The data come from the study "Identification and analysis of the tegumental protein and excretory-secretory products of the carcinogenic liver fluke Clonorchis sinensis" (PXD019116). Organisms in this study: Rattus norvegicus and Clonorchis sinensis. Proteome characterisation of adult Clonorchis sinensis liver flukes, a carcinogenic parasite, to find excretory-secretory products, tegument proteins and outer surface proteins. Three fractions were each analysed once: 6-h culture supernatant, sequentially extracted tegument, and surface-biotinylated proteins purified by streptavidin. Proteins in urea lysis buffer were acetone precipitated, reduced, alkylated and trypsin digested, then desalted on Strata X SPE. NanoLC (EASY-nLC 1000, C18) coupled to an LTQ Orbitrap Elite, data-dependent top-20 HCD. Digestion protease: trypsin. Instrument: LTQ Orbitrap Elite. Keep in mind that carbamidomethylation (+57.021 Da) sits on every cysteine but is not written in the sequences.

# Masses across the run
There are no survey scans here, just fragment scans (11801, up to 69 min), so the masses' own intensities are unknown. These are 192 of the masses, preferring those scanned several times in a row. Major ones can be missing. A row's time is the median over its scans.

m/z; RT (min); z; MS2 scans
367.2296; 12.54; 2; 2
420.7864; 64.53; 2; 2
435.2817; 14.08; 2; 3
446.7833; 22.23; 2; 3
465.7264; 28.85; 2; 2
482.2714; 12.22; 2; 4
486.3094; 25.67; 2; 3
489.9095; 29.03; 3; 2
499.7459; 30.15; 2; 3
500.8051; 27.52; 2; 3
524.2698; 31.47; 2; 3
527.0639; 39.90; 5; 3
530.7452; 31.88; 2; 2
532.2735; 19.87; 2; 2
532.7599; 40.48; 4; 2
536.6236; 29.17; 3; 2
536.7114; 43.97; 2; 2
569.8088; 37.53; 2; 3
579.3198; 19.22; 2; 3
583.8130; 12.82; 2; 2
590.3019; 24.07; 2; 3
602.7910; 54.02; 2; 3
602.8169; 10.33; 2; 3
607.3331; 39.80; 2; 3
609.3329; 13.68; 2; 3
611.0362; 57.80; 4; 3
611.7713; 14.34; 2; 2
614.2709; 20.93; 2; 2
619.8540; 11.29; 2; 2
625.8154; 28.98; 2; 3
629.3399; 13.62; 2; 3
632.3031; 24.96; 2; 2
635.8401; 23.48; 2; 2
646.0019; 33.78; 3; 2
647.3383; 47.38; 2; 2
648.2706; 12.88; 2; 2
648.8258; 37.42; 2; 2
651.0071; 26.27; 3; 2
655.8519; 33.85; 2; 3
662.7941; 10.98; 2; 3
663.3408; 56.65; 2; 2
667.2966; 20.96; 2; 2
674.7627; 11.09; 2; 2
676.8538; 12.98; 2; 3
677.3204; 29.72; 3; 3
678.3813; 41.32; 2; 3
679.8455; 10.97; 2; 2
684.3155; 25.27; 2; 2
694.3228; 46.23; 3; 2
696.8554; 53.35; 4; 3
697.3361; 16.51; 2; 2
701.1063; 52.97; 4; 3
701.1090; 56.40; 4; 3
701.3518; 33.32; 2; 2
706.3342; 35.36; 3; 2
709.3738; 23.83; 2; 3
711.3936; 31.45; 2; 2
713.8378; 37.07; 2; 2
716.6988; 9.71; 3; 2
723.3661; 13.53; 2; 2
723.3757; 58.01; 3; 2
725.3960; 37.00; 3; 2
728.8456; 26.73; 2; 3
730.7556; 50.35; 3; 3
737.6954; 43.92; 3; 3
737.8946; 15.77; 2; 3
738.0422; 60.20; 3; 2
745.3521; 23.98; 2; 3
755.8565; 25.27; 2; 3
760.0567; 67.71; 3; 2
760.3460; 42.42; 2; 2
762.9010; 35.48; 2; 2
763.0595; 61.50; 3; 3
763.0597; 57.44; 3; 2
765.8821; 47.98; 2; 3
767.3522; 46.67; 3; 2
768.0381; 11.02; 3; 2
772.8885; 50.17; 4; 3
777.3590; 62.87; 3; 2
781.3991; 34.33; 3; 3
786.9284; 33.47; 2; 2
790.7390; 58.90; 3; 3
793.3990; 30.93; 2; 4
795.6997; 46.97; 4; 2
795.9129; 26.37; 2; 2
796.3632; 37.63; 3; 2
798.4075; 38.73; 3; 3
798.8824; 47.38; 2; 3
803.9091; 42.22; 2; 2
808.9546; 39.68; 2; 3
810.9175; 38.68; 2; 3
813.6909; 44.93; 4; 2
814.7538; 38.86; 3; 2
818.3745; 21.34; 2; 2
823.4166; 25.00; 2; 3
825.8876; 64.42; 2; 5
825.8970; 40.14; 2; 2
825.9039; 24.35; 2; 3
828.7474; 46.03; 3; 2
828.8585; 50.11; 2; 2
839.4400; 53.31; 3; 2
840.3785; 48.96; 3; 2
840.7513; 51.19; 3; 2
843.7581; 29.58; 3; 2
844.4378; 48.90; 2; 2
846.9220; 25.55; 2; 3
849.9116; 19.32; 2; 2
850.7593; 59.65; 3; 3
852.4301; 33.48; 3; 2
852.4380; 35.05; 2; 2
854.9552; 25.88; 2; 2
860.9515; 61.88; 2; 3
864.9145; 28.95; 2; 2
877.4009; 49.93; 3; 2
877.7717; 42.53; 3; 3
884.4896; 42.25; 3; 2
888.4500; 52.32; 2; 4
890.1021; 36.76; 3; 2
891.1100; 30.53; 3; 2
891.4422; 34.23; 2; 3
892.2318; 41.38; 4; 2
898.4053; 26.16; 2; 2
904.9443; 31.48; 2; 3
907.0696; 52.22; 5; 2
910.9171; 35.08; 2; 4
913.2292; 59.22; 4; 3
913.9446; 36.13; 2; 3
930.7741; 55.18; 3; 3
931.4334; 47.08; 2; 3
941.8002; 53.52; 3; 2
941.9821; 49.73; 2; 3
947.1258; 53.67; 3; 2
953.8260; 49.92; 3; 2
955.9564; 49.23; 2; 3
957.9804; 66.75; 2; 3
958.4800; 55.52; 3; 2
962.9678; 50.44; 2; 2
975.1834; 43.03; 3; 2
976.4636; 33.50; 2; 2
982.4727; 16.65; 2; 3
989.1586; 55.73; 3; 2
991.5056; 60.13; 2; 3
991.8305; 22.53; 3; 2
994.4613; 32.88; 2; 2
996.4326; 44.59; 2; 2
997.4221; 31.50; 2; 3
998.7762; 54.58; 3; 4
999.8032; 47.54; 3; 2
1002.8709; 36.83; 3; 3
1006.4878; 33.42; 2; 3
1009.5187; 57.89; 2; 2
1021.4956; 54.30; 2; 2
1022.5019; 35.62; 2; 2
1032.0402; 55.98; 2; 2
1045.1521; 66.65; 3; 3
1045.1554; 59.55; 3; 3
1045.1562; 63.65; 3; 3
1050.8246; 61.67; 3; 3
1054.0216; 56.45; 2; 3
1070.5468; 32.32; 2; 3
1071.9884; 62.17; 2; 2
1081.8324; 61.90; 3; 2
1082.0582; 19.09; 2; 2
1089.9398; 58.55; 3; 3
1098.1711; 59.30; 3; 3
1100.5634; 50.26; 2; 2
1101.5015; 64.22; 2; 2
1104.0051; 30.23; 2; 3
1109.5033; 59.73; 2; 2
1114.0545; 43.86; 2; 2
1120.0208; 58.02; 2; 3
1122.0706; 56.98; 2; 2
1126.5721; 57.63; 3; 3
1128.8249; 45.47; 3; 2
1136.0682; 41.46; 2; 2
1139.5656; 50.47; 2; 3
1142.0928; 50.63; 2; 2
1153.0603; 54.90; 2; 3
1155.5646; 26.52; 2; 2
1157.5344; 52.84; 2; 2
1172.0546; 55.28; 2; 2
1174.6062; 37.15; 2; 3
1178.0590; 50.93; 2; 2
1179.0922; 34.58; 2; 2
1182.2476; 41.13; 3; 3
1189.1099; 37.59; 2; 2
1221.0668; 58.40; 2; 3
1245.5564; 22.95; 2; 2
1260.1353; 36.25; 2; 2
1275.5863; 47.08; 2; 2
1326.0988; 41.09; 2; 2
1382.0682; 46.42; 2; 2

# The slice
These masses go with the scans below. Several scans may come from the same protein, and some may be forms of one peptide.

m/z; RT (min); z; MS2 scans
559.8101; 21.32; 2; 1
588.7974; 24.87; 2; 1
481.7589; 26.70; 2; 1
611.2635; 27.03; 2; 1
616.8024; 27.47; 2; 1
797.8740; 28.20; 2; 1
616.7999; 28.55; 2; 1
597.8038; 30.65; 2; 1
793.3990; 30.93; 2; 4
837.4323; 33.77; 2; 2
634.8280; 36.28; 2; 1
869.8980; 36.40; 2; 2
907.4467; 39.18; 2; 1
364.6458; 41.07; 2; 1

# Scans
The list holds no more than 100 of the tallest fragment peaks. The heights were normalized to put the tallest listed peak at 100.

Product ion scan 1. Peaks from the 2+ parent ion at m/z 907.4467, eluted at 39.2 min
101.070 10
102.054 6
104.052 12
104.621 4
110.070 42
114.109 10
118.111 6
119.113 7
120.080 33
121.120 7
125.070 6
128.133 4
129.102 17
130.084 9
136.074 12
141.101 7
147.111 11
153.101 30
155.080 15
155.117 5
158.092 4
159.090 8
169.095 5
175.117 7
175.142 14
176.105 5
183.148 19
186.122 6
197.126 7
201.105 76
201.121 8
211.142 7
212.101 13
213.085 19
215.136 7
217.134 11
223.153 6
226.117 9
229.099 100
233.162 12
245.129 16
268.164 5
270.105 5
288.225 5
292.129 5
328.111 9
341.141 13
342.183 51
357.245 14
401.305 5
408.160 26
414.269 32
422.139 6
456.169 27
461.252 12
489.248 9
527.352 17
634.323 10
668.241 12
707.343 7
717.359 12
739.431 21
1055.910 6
Peptide: PMLFMPAGDDPDIGPIK
ID confidence: secure
Competing matches: none
Labelled peaks:
104.052: imm(M)
120.080: imm(F)
129.102: y1-18
130.084: y1-17
141.101: int PA-28
147.111: y1
155.080: int GP
169.095: int PA
183.148: int PI-28
201.105: a2
211.142: int PI
213.085: int DP
217.134: int ML-28
226.117: int PAG
229.099: b2
245.129: int ML
268.164: int IGP
328.111: int DDP
341.141: int PAGD
342.183: b3
357.245: y3
414.269: y4
456.169: int PAGDD
461.252: a4
489.248: b4
527.352: y5
739.431: y7

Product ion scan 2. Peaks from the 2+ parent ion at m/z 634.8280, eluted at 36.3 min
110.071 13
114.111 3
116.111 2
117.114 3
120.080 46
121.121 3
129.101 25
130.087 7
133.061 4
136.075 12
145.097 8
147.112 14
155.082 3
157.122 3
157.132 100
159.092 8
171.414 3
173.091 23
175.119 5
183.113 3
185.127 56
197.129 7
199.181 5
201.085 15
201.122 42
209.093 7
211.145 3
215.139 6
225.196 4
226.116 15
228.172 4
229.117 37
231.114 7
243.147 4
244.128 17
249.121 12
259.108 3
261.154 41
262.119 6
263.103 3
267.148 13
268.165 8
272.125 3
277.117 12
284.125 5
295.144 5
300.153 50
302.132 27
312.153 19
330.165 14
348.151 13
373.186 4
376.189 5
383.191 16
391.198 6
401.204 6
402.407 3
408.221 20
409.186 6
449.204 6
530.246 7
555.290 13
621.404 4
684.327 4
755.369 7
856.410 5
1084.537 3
Peptide: ALDLTAEFFNK
ID confidence: secure
Competing matches: none
Labelled peaks:
120.080: imm(F)
129.101: y1-18
130.087: y1-17
145.097: int TA-28
147.112: y1
155.082: int TA-18
157.132: a2
173.091: int TA
185.127: b2
197.129: int LT-18
201.085: int AE
201.122: int LD-28
215.139: int LT
229.117: int LD
244.128: y2-17
249.121: int EF-28
259.108: int EF-18
261.154: y2
262.119: int FN
267.148: int FF-28
277.117: int EF
295.144: int FF
300.153: b3
302.132: int TAE
312.153: int DLT-18
330.165: int DLT
348.151: int AEF
391.198: y3-17
408.221: y3
409.186: int FFN
555.290: y4
684.327: y5
755.369: y6
856.410: y7
1084.537: y9

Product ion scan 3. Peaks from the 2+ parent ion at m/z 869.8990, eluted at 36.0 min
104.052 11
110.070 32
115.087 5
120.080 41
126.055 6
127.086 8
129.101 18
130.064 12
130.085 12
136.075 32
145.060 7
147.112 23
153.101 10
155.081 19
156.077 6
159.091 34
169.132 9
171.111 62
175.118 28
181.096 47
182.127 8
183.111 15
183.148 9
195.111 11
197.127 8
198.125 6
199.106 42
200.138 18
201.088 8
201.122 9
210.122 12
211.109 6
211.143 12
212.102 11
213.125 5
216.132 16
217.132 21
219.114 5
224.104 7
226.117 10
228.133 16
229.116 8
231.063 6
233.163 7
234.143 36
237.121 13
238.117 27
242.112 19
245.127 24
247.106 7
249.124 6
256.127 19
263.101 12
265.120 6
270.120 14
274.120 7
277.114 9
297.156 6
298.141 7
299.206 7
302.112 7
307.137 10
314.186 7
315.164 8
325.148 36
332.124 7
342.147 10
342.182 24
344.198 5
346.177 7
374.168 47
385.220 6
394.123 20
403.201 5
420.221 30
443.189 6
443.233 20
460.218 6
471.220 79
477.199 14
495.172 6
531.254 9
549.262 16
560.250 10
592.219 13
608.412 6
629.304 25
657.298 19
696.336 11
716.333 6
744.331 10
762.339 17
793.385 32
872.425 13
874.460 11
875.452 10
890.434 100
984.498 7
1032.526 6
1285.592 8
Peptide: SGPTYDDLPPFEWSK
ID confidence: secure
Competing matches: none
Labelled peaks:
120.080: imm(F)
129.101: y1-18
130.085: y1-17
136.075: imm(Y)
145.060: b2
147.112: y1
159.091: imm(W)
216.132: y2-18
224.104: b3-18
234.143: y2
238.117: int GPT-18
242.112: b3
256.127: int GPT
325.148: b4-18
374.168: int PFE
394.123: int YDD
420.221: y3
471.220: int PPFE
495.172: int TYDD
531.254: y4-18
549.262: y4
560.250: int PFEW
592.219: int PTYDD
657.298: int PPFEW
696.336: y5
744.331: int PPFEWS
793.385: y6
872.425: y7-18
890.434: y7

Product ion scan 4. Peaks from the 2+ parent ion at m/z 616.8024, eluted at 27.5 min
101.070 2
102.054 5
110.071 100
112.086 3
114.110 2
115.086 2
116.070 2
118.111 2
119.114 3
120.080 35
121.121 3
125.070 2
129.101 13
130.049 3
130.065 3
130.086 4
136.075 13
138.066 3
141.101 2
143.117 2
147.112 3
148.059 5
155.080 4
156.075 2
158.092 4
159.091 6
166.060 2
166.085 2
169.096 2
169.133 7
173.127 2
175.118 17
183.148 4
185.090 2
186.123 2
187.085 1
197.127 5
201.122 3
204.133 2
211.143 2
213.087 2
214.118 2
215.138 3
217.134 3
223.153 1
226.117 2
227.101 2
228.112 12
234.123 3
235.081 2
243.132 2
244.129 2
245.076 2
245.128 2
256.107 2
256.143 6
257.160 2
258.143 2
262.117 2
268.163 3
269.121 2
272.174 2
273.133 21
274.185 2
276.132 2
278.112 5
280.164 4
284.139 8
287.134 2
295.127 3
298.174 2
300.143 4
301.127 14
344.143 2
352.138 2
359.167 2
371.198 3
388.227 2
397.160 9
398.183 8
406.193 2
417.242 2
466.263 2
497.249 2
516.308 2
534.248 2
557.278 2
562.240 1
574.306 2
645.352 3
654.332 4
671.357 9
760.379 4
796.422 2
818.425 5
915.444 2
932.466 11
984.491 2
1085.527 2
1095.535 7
Peptide: HYNFPWNVR
ID confidence: secure
Competing matches: none
Labelled peaks:
110.071: imm(H)
112.086: imm(R-17)
120.080: imm(F)
136.075: imm(Y)
158.092: y1-17
159.091: imm(W)
175.118: y1
186.123: int NV-28
214.118: int NV
217.134: int FP-28
234.123: int NF-28
245.128: int FP
256.143: int PW-28
257.160: y2-17
262.117: int NF
273.133: a2
274.185: y2
278.112: int YN
284.139: int PW
301.127: b2
359.167: int NFP
371.198: y3-17
388.227: y3
397.160: b3-18
398.183: int PWN
497.249: int PWNV
557.278: y4-17
562.240: b4
574.306: y4
654.332: y5-17
671.357: y5
818.425: y6
915.444: y7-17
932.466: y7
1095.535: y8

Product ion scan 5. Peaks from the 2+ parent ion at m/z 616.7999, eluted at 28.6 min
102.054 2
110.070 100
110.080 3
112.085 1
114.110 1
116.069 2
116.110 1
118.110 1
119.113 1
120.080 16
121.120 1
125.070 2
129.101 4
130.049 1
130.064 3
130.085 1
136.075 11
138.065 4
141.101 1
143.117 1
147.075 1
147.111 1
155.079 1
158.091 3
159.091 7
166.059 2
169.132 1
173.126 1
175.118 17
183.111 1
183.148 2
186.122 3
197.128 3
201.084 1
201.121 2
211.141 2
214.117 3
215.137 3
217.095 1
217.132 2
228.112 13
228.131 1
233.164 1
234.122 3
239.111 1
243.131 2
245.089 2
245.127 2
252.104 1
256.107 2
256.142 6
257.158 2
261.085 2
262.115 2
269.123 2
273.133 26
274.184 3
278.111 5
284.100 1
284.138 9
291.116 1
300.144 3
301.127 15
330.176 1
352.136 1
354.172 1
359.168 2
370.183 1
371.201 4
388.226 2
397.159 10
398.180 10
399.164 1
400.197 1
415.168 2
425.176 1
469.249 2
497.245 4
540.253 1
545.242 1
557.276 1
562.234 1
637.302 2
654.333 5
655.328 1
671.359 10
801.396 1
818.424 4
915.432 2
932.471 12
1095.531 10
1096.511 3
Same precursor as scan 4. Shared peaks include that scan's b4, y1, y2, y3, y5, y6, y7 and y8.
Peptide: HYNFPWNVR
ID confidence: secure
Competing matches: none
Labelled peaks:
110.070: imm(H)
112.085: imm(R-17)
120.080: imm(F)
136.075: imm(Y)
158.091: y1-17
159.091: imm(W)
175.118: y1
186.122: int NV-28
214.117: int NV
217.132: int FP-28
234.122: int NF-28
245.127: int FP
256.142: int PW-28
257.158: y2-17
262.115: int NF
273.133: a2
274.184: y2
278.111: int YN
284.138: int PW
301.127: b2
359.168: int NFP
371.201: y3-17
388.226: y3
397.159: b3-18
398.180: int PWN
400.197: int WNV
415.168: b3
425.176: int YNF
497.245: int PWNV
557.276: y4-17
562.234: b4
654.333: y5-17
671.359: y5
801.396: y6-17
818.424: y6
915.432: y7-17
932.471: y7
1095.531: y8

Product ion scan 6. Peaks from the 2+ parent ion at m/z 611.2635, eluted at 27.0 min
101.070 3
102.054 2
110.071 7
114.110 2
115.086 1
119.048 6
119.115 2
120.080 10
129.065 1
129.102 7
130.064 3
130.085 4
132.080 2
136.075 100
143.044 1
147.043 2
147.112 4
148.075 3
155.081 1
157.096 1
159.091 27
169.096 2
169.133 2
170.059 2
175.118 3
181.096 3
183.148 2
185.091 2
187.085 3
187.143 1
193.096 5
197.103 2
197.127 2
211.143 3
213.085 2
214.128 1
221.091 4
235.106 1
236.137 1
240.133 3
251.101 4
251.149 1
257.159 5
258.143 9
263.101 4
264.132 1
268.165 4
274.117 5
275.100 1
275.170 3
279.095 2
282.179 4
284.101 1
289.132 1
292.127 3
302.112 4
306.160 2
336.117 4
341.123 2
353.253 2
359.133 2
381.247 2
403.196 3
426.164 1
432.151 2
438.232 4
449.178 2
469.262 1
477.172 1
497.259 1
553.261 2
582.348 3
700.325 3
Peptide: YGDWFDYQK
ID confidence: secure
Competing matches: none
Labelled peaks:
101.070: imm(Q)
120.080: imm(F)
129.102: y1-18
130.085: y1-17
136.075: imm(Y)
147.112: y1
159.091: imm(W)
193.096: a2
221.091: b2
235.106: int FD-28
251.101: int DY-28
257.159: y2-18
258.143: y2-17
263.101: int FD
264.132: int YQ-28
274.117: int DW-28
275.170: y2
279.095: int DY
292.127: int YQ
302.112: int DW
336.117: b3
359.133: int GDW
426.164: int FDY
438.232: y3
449.178: int DWF
553.261: y4
700.325: y5

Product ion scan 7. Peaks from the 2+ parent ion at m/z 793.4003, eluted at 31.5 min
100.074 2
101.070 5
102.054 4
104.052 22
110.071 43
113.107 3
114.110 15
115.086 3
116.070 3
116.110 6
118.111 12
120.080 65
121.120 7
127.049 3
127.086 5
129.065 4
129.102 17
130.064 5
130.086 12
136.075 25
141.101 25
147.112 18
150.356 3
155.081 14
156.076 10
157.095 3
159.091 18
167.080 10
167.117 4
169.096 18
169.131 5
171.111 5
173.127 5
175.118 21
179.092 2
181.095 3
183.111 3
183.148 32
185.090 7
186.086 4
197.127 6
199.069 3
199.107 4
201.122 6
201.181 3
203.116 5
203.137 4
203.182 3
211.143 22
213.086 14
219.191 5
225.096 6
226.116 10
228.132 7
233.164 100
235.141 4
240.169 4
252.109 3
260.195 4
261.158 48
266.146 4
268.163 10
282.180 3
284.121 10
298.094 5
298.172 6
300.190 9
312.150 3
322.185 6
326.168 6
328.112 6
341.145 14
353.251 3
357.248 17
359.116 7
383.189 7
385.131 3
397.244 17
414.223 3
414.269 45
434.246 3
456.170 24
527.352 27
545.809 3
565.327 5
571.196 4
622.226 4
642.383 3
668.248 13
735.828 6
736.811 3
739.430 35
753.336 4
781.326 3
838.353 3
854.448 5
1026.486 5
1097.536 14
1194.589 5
Against scan 1, this peptide measures about 228.09 Da lighter. Shared peaks include that scan's y1, y3, y4, y5 and y7. Shifted by that mass: scan 1's b4 to 261.158 (b2 here).
Peptide: LFMPAGDDPDIGPIK
ID confidence: secure
Competing matches: none
Labelled peaks:
101.070: int AG-28
104.052: imm(M)
120.080: imm(F)
127.086: int GP-28
129.065: int AG
129.102: y1-18
130.086: y1-17
141.101: int PA-28
147.112: y1
155.081: int GP
169.096: int PA
171.111: int IG
183.148: int PI-28
185.090: int DP-28
211.143: int PI
213.086: int DP
226.116: int PAG
233.164: a2
260.195: y2
261.158: b2
268.163: int IGP
326.168: int PDI
328.112: int DDP
341.145: int PAGD
357.248: y3
359.116: int AGDD
383.189: int PDIG
385.131: int GDDP
397.244: y4-17
414.269: y4
456.170: int PAGDD
527.352: y5
642.383: y6
739.430: y7
854.448: y8
1097.536: y11
1194.589: y12

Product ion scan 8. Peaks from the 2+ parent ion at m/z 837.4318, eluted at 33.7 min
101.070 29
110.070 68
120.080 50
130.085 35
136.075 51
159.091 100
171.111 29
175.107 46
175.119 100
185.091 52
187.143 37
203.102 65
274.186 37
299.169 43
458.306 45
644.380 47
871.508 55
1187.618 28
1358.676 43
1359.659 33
Peptide: TTIGNSNDNLWAIVR
ID confidence: secure
Competing matches: none
Labelled peaks:
159.091: imm(W)
171.111: int IG
175.107: a2
175.119: y1
185.091: b2-18
203.102: b2
274.186: y2
458.306: y4
644.380: y5
871.508: y7
1187.618: y10
1358.676: y12

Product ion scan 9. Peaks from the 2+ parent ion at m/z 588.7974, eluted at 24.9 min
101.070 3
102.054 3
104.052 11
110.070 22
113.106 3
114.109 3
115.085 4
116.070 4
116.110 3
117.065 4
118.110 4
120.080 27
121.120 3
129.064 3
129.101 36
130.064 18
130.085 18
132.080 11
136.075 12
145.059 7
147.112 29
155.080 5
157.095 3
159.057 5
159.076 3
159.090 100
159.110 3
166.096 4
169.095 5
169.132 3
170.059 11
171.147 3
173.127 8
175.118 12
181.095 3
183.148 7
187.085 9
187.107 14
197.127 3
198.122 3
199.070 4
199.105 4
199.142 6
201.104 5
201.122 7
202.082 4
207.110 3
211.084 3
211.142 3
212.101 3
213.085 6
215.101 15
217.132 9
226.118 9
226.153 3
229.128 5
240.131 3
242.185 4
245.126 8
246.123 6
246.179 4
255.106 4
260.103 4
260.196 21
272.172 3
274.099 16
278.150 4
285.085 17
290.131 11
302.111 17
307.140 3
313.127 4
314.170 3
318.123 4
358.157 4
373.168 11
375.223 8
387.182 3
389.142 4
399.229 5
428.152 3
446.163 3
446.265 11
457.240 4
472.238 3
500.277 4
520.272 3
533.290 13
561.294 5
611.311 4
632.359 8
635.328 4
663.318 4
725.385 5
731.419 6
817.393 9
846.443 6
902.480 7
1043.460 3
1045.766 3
Peptide: GSWDVVSADLK
ID confidence: secure
Competing matches: none
Labelled peaks:
117.065: a2
129.101: y1-18
130.085: y1-17
145.059: b2
147.112: y1
159.090: imm(W)
242.185: y2-18
260.196: y2
274.099: int SAD
313.127: b3-18
314.170: int DVV
373.168: int VSAD
375.223: y3
387.182: int SADL
389.142: int SWD
428.152: b4-18
446.163: b4
446.265: y4
533.290: y5
632.359: y6
731.419: y7
846.443: y8

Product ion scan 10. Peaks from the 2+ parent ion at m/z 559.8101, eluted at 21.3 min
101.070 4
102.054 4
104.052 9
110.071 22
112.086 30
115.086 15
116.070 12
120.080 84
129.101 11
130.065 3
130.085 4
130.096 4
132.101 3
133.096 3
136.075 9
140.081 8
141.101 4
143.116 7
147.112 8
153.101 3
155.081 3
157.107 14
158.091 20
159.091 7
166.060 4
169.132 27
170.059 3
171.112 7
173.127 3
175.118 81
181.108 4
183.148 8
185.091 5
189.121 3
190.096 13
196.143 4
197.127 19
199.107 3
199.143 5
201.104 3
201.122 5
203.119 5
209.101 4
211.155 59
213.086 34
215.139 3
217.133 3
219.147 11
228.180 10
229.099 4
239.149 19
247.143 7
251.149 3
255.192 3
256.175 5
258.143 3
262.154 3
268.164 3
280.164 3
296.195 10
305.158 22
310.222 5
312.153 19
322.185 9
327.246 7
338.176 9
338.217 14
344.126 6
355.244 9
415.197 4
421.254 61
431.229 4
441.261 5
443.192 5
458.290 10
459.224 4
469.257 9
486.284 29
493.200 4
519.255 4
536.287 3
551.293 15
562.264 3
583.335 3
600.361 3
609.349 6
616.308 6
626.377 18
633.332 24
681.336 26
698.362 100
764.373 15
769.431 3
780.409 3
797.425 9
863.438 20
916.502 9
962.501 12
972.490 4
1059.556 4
Peptide: RVVMPDVFR
ID confidence: secure
Competing matches: none
Labelled peaks:
104.052: imm(M)
112.086: imm(R-17)
120.080: imm(F)
157.107: y1-18
158.091: y1-17
175.118: y1
185.091: int PD-28
199.143: int VV
201.104: int MP-28
213.086: int PD
219.147: int VF-28
228.180: a2
229.099: int MP
239.149: b2-17
247.143: int VF
256.175: b2
305.158: y2-17
312.153: int PDV
322.185: y2
327.246: a3
338.217: b3-17
344.126: int MPD
355.244: b3
421.254: y3
443.192: int VMPD
458.290: a4
459.224: int PDVF
469.257: b4-17
486.284: b4
519.255: y4-17
551.293: precursor-17^2+
583.335: b5
616.308: y5-17
633.332: y5
681.336: b6-17
698.362: b6
764.373: y6
769.431: a7
780.409: b7-17
797.425: b7
863.438: y7
962.501: y8

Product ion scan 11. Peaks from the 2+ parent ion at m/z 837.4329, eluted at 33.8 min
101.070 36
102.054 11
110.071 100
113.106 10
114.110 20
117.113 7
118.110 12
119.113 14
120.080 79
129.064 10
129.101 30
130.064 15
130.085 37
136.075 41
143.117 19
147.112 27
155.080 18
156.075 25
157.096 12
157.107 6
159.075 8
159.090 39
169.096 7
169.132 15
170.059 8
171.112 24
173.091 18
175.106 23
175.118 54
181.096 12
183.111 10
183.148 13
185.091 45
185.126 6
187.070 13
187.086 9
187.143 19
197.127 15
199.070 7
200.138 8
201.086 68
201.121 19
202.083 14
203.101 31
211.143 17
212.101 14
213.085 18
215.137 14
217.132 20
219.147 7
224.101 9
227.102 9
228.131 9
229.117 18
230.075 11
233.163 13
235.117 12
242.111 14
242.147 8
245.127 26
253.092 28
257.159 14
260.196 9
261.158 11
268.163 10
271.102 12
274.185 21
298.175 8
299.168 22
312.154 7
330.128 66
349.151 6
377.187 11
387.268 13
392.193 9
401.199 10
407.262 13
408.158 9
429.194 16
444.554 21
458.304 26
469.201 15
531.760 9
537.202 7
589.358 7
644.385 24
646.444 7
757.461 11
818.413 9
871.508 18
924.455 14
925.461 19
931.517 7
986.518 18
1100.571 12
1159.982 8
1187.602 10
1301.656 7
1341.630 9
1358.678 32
Same precursor as scan 8 and at about the same time. Recurring here: that scan's b2, y1, y2, y4, y5, y7, y10 and y12.
Peptide: TTIGNSNDNLWAIVR
ID confidence: secure
Competing matches: none
Labelled peaks:
157.107: y1-18
159.090: imm(W)
175.106: a2
175.118: y1
185.091: b2-18
203.101: b2
257.159: y2-17
274.185: y2
298.175: b3-18
387.268: y3
458.304: y4
644.385: y5
757.461: y6
871.508: y7
986.518: y8
1100.571: y9
1187.602: y10
1301.656: y11
1341.630: y12-17
1358.678: y12

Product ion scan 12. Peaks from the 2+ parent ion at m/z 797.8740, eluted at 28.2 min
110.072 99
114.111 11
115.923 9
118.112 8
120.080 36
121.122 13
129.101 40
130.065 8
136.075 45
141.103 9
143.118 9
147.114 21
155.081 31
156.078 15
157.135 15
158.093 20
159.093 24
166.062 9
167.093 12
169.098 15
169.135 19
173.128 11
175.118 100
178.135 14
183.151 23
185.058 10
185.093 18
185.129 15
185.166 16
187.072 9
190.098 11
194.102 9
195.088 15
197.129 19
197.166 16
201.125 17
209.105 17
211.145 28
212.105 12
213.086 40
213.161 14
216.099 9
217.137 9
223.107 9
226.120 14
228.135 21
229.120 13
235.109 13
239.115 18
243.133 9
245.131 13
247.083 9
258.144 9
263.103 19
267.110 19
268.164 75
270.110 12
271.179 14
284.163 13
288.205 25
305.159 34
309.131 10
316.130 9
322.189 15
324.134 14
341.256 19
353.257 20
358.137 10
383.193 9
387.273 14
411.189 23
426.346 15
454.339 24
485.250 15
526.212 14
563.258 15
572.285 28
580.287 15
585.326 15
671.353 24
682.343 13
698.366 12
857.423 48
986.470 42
Peptide: LADNGHEWVSYFR selected as M+1
ID confidence: favoured
Competing matches: LADN(+0.98)GHEWVSYFR [outside chance]
Either deamidation, or the instrument picked a heavier isotope.
Labelled peaks (top candidate):
110.072: imm(H)
120.080: imm(F)
136.075: imm(Y)
157.135: a2
158.093: y1-17
159.093: imm(W)
175.118: y1
185.129: b2
305.159: y2-17
309.131: int NGH
322.189: y2
358.137: int ADNG
485.250: y3
572.285: y4
671.353: y5
857.423: y6
986.470: y7

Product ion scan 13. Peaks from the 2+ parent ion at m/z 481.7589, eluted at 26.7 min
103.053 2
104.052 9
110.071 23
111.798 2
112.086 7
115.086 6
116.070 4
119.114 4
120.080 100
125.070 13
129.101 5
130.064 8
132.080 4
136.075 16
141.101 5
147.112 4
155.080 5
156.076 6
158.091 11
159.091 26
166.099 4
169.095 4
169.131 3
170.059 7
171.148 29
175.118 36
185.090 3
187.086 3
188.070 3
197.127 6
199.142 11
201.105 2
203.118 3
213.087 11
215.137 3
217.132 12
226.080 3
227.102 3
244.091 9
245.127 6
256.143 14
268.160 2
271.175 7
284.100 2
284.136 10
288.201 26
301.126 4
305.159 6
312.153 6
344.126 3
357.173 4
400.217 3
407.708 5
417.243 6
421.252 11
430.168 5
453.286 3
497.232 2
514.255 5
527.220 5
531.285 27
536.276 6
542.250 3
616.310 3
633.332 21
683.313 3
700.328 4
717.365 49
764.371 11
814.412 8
Compared with scan 10, this peptide measures about 156.10 Da lighter. Shared peaks include that scan's y1, y3, y5 and y6. Shifted by that mass: that scan's b3 to 199.142 (b2 here).
Peptide: VVMPDVFR
ID confidence: probable
Competing matches: none
Labelled peaks:
104.052: imm(M)
112.086: imm(R-17)
120.080: imm(F)
158.091: y1-17
171.148: a2
175.118: y1
199.142: b2
305.159: y2-17
312.153: int PDV
344.126: int MPD
421.252: y3
536.276: y4
616.310: y5-17
633.332: y5
764.371: y6

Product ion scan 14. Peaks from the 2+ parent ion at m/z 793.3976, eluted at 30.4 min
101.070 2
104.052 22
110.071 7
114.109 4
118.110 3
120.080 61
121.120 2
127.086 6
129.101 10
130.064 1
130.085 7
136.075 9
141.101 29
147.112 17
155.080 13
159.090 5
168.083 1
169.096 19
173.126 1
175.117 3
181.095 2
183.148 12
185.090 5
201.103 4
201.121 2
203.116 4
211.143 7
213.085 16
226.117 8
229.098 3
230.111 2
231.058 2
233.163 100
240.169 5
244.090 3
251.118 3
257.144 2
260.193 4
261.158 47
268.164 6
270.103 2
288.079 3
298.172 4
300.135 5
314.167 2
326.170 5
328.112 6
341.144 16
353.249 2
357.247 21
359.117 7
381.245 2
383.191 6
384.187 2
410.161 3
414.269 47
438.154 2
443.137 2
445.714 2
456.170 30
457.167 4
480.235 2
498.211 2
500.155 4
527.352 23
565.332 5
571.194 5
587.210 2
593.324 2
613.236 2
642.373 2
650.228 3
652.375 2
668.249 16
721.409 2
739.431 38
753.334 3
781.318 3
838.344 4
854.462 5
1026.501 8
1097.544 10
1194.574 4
Same precursor as scan 7. The peaks in common include scan 7's y2, y3, y4, y5, y6, y7, y8 and y11.
Peptide: LFMPAGDDPDIGPIK
ID confidence: secure
Competing matches: none
Labelled peaks:
104.052: imm(M)
120.080: imm(F)
127.086: int GP-28
129.101: y1-18
130.085: y1-17
141.101: int PA-28
147.112: y1
155.080: int GP
169.096: int PA
183.148: int PI-28
185.090: int DP-28
201.103: int MP-28
211.143: int PI
213.085: int DP
226.117: int PAG
229.098: int MP
231.058: int DD
233.163: a2
244.090: int AGD
260.193: y2
261.158: b2
268.164: int IGP
288.079: int GDD
300.135: int MPA
326.170: int PDI
328.112: int DDP
341.144: int PAGD
357.247: y3
359.117: int AGDD
381.245: int IGPI
383.191: int PDIG
414.269: y4
443.137: int DDPD
456.170: int PAGDD
527.352: y5
593.324: int PDIGPI
642.373: y6
739.431: y7
854.462: y8
1026.501: y10
1097.544: y11

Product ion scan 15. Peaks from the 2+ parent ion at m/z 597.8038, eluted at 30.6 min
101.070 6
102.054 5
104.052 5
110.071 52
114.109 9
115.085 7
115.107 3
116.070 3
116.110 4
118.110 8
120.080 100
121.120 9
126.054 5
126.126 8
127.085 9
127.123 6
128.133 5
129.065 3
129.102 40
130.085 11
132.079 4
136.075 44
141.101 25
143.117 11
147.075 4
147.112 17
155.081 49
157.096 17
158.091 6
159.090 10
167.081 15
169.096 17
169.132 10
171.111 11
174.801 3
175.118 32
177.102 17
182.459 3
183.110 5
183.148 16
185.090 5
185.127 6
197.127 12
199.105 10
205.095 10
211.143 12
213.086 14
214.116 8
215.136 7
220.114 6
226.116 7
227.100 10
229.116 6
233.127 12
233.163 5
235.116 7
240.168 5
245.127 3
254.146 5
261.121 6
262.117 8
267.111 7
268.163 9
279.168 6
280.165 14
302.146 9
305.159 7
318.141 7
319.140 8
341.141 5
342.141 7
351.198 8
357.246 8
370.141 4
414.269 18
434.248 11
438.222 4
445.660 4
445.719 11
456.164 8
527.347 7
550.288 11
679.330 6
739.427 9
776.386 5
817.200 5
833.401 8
Compared with scan 14, this peptide measures about 391.19 Da lighter. The peaks in common include scan 14's y1, y3, y4, y5 and y7.
Peptide: PAGDDPDIGPIK
ID confidence: probable
Competing matches: none
Labelled peaks:
129.102: y1-18
130.085: y1-17
141.101: a2
147.112: y1
169.096: b2
226.116: b3
341.141: b4
357.246: y3
414.269: y4
456.164: b5
527.347: y5
739.427: y7

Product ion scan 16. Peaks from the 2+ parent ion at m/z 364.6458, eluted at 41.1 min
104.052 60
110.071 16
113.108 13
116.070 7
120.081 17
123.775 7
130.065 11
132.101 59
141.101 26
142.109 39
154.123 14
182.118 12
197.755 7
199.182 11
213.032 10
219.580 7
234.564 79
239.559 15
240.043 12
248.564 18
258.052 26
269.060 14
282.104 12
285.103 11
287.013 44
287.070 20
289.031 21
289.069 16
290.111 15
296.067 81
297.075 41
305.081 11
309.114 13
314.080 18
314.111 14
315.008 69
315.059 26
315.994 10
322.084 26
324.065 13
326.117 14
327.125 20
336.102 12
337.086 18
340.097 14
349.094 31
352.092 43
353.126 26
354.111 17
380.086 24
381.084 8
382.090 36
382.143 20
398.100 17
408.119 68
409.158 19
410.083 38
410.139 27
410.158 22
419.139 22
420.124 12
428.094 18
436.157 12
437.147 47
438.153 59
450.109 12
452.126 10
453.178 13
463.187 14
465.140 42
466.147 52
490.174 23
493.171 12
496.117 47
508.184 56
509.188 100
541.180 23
Peptide: unknown

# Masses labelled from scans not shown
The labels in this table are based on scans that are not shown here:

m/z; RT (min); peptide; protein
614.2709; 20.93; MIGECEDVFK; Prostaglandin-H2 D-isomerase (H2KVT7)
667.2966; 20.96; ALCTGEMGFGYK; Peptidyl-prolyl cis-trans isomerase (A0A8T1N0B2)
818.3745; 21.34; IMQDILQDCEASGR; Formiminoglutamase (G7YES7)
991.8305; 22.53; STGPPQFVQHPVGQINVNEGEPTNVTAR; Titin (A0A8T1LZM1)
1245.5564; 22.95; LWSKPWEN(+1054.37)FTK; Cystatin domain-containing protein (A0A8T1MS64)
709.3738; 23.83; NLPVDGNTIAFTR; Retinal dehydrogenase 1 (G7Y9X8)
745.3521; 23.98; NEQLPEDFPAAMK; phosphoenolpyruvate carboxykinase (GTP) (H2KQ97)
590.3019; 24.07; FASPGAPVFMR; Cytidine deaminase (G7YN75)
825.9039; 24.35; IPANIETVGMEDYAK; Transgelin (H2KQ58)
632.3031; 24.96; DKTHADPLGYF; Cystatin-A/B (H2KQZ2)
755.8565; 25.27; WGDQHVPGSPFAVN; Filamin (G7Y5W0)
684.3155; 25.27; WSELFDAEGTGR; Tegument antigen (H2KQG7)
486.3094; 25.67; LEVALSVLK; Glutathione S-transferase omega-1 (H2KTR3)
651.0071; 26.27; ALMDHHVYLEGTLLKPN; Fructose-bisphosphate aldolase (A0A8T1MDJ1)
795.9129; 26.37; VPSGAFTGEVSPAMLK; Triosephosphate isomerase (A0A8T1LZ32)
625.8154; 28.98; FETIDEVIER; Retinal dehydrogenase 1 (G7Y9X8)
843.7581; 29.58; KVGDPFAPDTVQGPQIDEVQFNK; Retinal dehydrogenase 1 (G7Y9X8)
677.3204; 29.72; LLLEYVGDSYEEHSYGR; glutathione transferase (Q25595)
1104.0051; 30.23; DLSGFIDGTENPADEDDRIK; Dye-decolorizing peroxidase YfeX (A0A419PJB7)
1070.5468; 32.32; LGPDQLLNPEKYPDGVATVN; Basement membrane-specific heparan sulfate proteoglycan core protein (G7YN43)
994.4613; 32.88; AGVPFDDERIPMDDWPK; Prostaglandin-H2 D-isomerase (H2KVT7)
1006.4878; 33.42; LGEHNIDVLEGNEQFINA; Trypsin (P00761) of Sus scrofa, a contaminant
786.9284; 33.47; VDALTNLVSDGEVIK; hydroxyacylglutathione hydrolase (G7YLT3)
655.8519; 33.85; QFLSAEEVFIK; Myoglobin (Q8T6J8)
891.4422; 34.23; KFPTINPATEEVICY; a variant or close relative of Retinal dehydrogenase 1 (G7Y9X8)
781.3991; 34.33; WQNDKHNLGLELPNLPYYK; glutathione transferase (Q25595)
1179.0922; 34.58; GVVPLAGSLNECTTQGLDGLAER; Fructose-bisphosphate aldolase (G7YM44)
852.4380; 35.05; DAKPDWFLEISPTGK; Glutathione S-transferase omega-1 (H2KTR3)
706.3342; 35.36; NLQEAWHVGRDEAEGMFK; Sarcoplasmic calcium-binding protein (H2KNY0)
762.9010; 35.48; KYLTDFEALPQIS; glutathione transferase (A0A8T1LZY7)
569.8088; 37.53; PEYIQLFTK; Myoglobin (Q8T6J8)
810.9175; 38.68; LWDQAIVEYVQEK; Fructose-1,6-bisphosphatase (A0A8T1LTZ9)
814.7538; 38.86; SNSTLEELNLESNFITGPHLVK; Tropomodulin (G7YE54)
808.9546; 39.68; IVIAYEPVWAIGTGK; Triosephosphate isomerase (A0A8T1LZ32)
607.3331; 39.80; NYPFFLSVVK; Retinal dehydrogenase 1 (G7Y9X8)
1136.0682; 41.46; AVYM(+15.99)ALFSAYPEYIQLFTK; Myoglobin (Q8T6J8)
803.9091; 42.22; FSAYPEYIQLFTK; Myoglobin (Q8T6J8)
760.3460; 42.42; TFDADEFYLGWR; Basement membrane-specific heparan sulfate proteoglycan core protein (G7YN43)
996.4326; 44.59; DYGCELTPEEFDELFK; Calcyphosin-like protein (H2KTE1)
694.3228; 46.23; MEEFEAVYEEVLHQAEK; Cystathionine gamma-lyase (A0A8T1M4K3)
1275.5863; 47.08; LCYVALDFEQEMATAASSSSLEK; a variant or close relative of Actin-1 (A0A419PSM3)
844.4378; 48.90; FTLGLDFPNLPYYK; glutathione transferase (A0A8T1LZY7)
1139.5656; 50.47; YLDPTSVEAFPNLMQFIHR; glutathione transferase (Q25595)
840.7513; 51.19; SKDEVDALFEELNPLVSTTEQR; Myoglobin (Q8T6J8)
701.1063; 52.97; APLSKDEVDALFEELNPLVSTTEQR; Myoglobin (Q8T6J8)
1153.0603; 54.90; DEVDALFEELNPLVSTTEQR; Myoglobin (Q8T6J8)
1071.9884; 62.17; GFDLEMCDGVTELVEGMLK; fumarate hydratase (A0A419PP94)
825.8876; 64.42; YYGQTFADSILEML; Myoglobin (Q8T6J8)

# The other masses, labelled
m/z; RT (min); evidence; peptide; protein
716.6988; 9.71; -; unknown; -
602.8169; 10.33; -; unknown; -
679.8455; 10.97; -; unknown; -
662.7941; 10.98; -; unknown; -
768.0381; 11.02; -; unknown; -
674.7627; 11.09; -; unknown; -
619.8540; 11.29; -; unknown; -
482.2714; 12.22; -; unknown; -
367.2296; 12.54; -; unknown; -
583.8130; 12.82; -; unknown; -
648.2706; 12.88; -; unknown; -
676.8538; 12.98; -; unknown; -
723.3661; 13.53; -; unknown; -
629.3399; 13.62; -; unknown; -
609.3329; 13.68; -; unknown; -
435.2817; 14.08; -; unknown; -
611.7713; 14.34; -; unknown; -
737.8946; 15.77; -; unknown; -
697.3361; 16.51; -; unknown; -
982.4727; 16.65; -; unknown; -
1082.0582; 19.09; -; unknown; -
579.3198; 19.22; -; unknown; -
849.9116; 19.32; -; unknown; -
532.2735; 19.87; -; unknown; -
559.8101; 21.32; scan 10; RVVMPDVFR; Carboxymethylenebutenolidase (A0A8T1LZ22)
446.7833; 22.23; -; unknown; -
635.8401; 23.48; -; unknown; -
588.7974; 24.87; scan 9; GSWDVVSADLK; Carboxymethylenebutenolidase (A0A8T1LZ22)
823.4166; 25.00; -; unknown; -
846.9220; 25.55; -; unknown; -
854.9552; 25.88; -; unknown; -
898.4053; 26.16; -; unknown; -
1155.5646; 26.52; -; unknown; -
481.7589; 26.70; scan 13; VVMPDVFR; Carboxymethylenebutenolidase (A0A8T1LZ22)
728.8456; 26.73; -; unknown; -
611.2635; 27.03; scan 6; YGDWFDYQK; Phospholipase B-like (G7YJV2)
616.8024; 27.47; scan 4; HYNFPWNVR; Phospholipase B-like (G7YJV2)
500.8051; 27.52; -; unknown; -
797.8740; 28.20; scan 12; LADNGHEWVSYFR selected as M+1 (uncertain); Phospholipase B-like (G7YJV2)
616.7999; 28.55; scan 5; HYNFPWNVR; Phospholipase B-like (G7YJV2)
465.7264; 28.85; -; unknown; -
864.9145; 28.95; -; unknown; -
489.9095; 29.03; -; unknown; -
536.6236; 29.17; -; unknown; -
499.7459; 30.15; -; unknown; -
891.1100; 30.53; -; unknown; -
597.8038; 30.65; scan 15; PAGDDPDIGPIK; Carboxymethylenebutenolidase (A0A8T1LZ22)
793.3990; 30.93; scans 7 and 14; LFMPAGDDPDIGPIK; Carboxymethylenebutenolidase (A0A8T1LZ22)
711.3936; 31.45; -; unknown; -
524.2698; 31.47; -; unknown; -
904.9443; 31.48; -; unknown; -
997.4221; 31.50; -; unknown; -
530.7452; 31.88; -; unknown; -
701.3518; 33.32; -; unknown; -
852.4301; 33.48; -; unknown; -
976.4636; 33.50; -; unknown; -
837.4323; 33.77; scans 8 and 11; TTIGNSNDNLWAIVR; Phospholipase B-like (G7YJV2)
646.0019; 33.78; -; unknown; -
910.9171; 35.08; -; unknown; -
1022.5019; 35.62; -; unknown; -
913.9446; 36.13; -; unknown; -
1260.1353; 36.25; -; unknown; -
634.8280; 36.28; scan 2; ALDLTAEFFNK; Carboxymethylenebutenolidase (A0A8T1LZ22)
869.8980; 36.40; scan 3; SGPTYDDLPPFEWSK; Phospholipase B-like (G7YJV2)
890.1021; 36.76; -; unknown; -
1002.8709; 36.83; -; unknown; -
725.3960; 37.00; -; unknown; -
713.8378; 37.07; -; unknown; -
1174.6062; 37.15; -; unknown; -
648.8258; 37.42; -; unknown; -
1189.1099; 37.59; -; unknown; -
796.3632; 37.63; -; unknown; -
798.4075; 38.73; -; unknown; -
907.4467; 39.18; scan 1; PMLFMPAGDDPDIGPIK; Carboxymethylenebutenolidase (A0A8T1LZ22)
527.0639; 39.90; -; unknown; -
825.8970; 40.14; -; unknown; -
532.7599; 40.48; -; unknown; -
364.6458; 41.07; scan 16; unknown; -
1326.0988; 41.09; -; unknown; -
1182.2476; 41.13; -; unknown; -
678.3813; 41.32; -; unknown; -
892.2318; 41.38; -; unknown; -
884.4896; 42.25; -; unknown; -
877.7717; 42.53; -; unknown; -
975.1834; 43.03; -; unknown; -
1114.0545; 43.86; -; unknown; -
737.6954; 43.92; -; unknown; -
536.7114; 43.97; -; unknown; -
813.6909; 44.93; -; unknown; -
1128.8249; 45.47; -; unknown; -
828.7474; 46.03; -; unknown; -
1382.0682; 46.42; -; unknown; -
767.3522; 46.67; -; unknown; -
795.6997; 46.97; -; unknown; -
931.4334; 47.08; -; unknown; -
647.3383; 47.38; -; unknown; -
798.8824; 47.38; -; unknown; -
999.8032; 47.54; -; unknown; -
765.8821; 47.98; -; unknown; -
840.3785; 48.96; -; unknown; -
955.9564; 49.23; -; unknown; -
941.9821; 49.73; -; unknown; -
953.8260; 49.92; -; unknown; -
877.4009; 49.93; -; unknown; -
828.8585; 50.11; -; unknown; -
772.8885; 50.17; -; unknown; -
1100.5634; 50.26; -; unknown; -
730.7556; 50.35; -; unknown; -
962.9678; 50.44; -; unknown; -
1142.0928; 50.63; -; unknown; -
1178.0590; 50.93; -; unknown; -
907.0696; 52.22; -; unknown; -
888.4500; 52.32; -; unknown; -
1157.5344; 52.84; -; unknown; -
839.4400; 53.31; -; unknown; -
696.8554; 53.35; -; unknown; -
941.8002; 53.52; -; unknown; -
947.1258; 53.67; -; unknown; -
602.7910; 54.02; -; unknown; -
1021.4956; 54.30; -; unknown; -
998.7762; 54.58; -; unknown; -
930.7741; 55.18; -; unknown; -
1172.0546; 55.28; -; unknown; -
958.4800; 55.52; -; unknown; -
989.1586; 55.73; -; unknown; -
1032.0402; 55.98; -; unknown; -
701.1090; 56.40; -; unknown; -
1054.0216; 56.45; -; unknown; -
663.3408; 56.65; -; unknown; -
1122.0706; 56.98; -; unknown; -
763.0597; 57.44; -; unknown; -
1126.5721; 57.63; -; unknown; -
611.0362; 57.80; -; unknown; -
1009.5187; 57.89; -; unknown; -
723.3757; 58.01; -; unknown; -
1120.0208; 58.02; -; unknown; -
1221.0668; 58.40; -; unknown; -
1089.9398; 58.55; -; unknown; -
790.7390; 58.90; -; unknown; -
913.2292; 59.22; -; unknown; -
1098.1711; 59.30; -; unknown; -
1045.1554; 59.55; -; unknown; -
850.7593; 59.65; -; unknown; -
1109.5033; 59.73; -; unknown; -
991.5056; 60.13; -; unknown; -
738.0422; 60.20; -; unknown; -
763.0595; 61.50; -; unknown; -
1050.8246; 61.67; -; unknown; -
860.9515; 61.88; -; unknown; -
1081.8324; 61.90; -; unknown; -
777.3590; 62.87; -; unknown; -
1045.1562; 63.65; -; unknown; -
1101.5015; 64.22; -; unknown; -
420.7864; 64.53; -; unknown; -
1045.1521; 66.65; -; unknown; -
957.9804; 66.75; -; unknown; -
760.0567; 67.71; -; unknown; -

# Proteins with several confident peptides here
- Scans 1, 2, 7, 9, 10, 13, 14 and 15: 7 peptides of Carboxymethylenebutenolidase (CSKR_110782, A0A8T1LZ22). These scans cover residues 113-121, 146-156, 224-240 and 283-293 of its 297 residues.
- Scans 3, 4, 5, 6, 8, 11 and 12: 5 peptides of Phospholipase B-like (CLF_109833, G7YJV2). These scans cover residues 301-309, 348-362, 381-393, 473-481 and 575-589 of its 635 residues.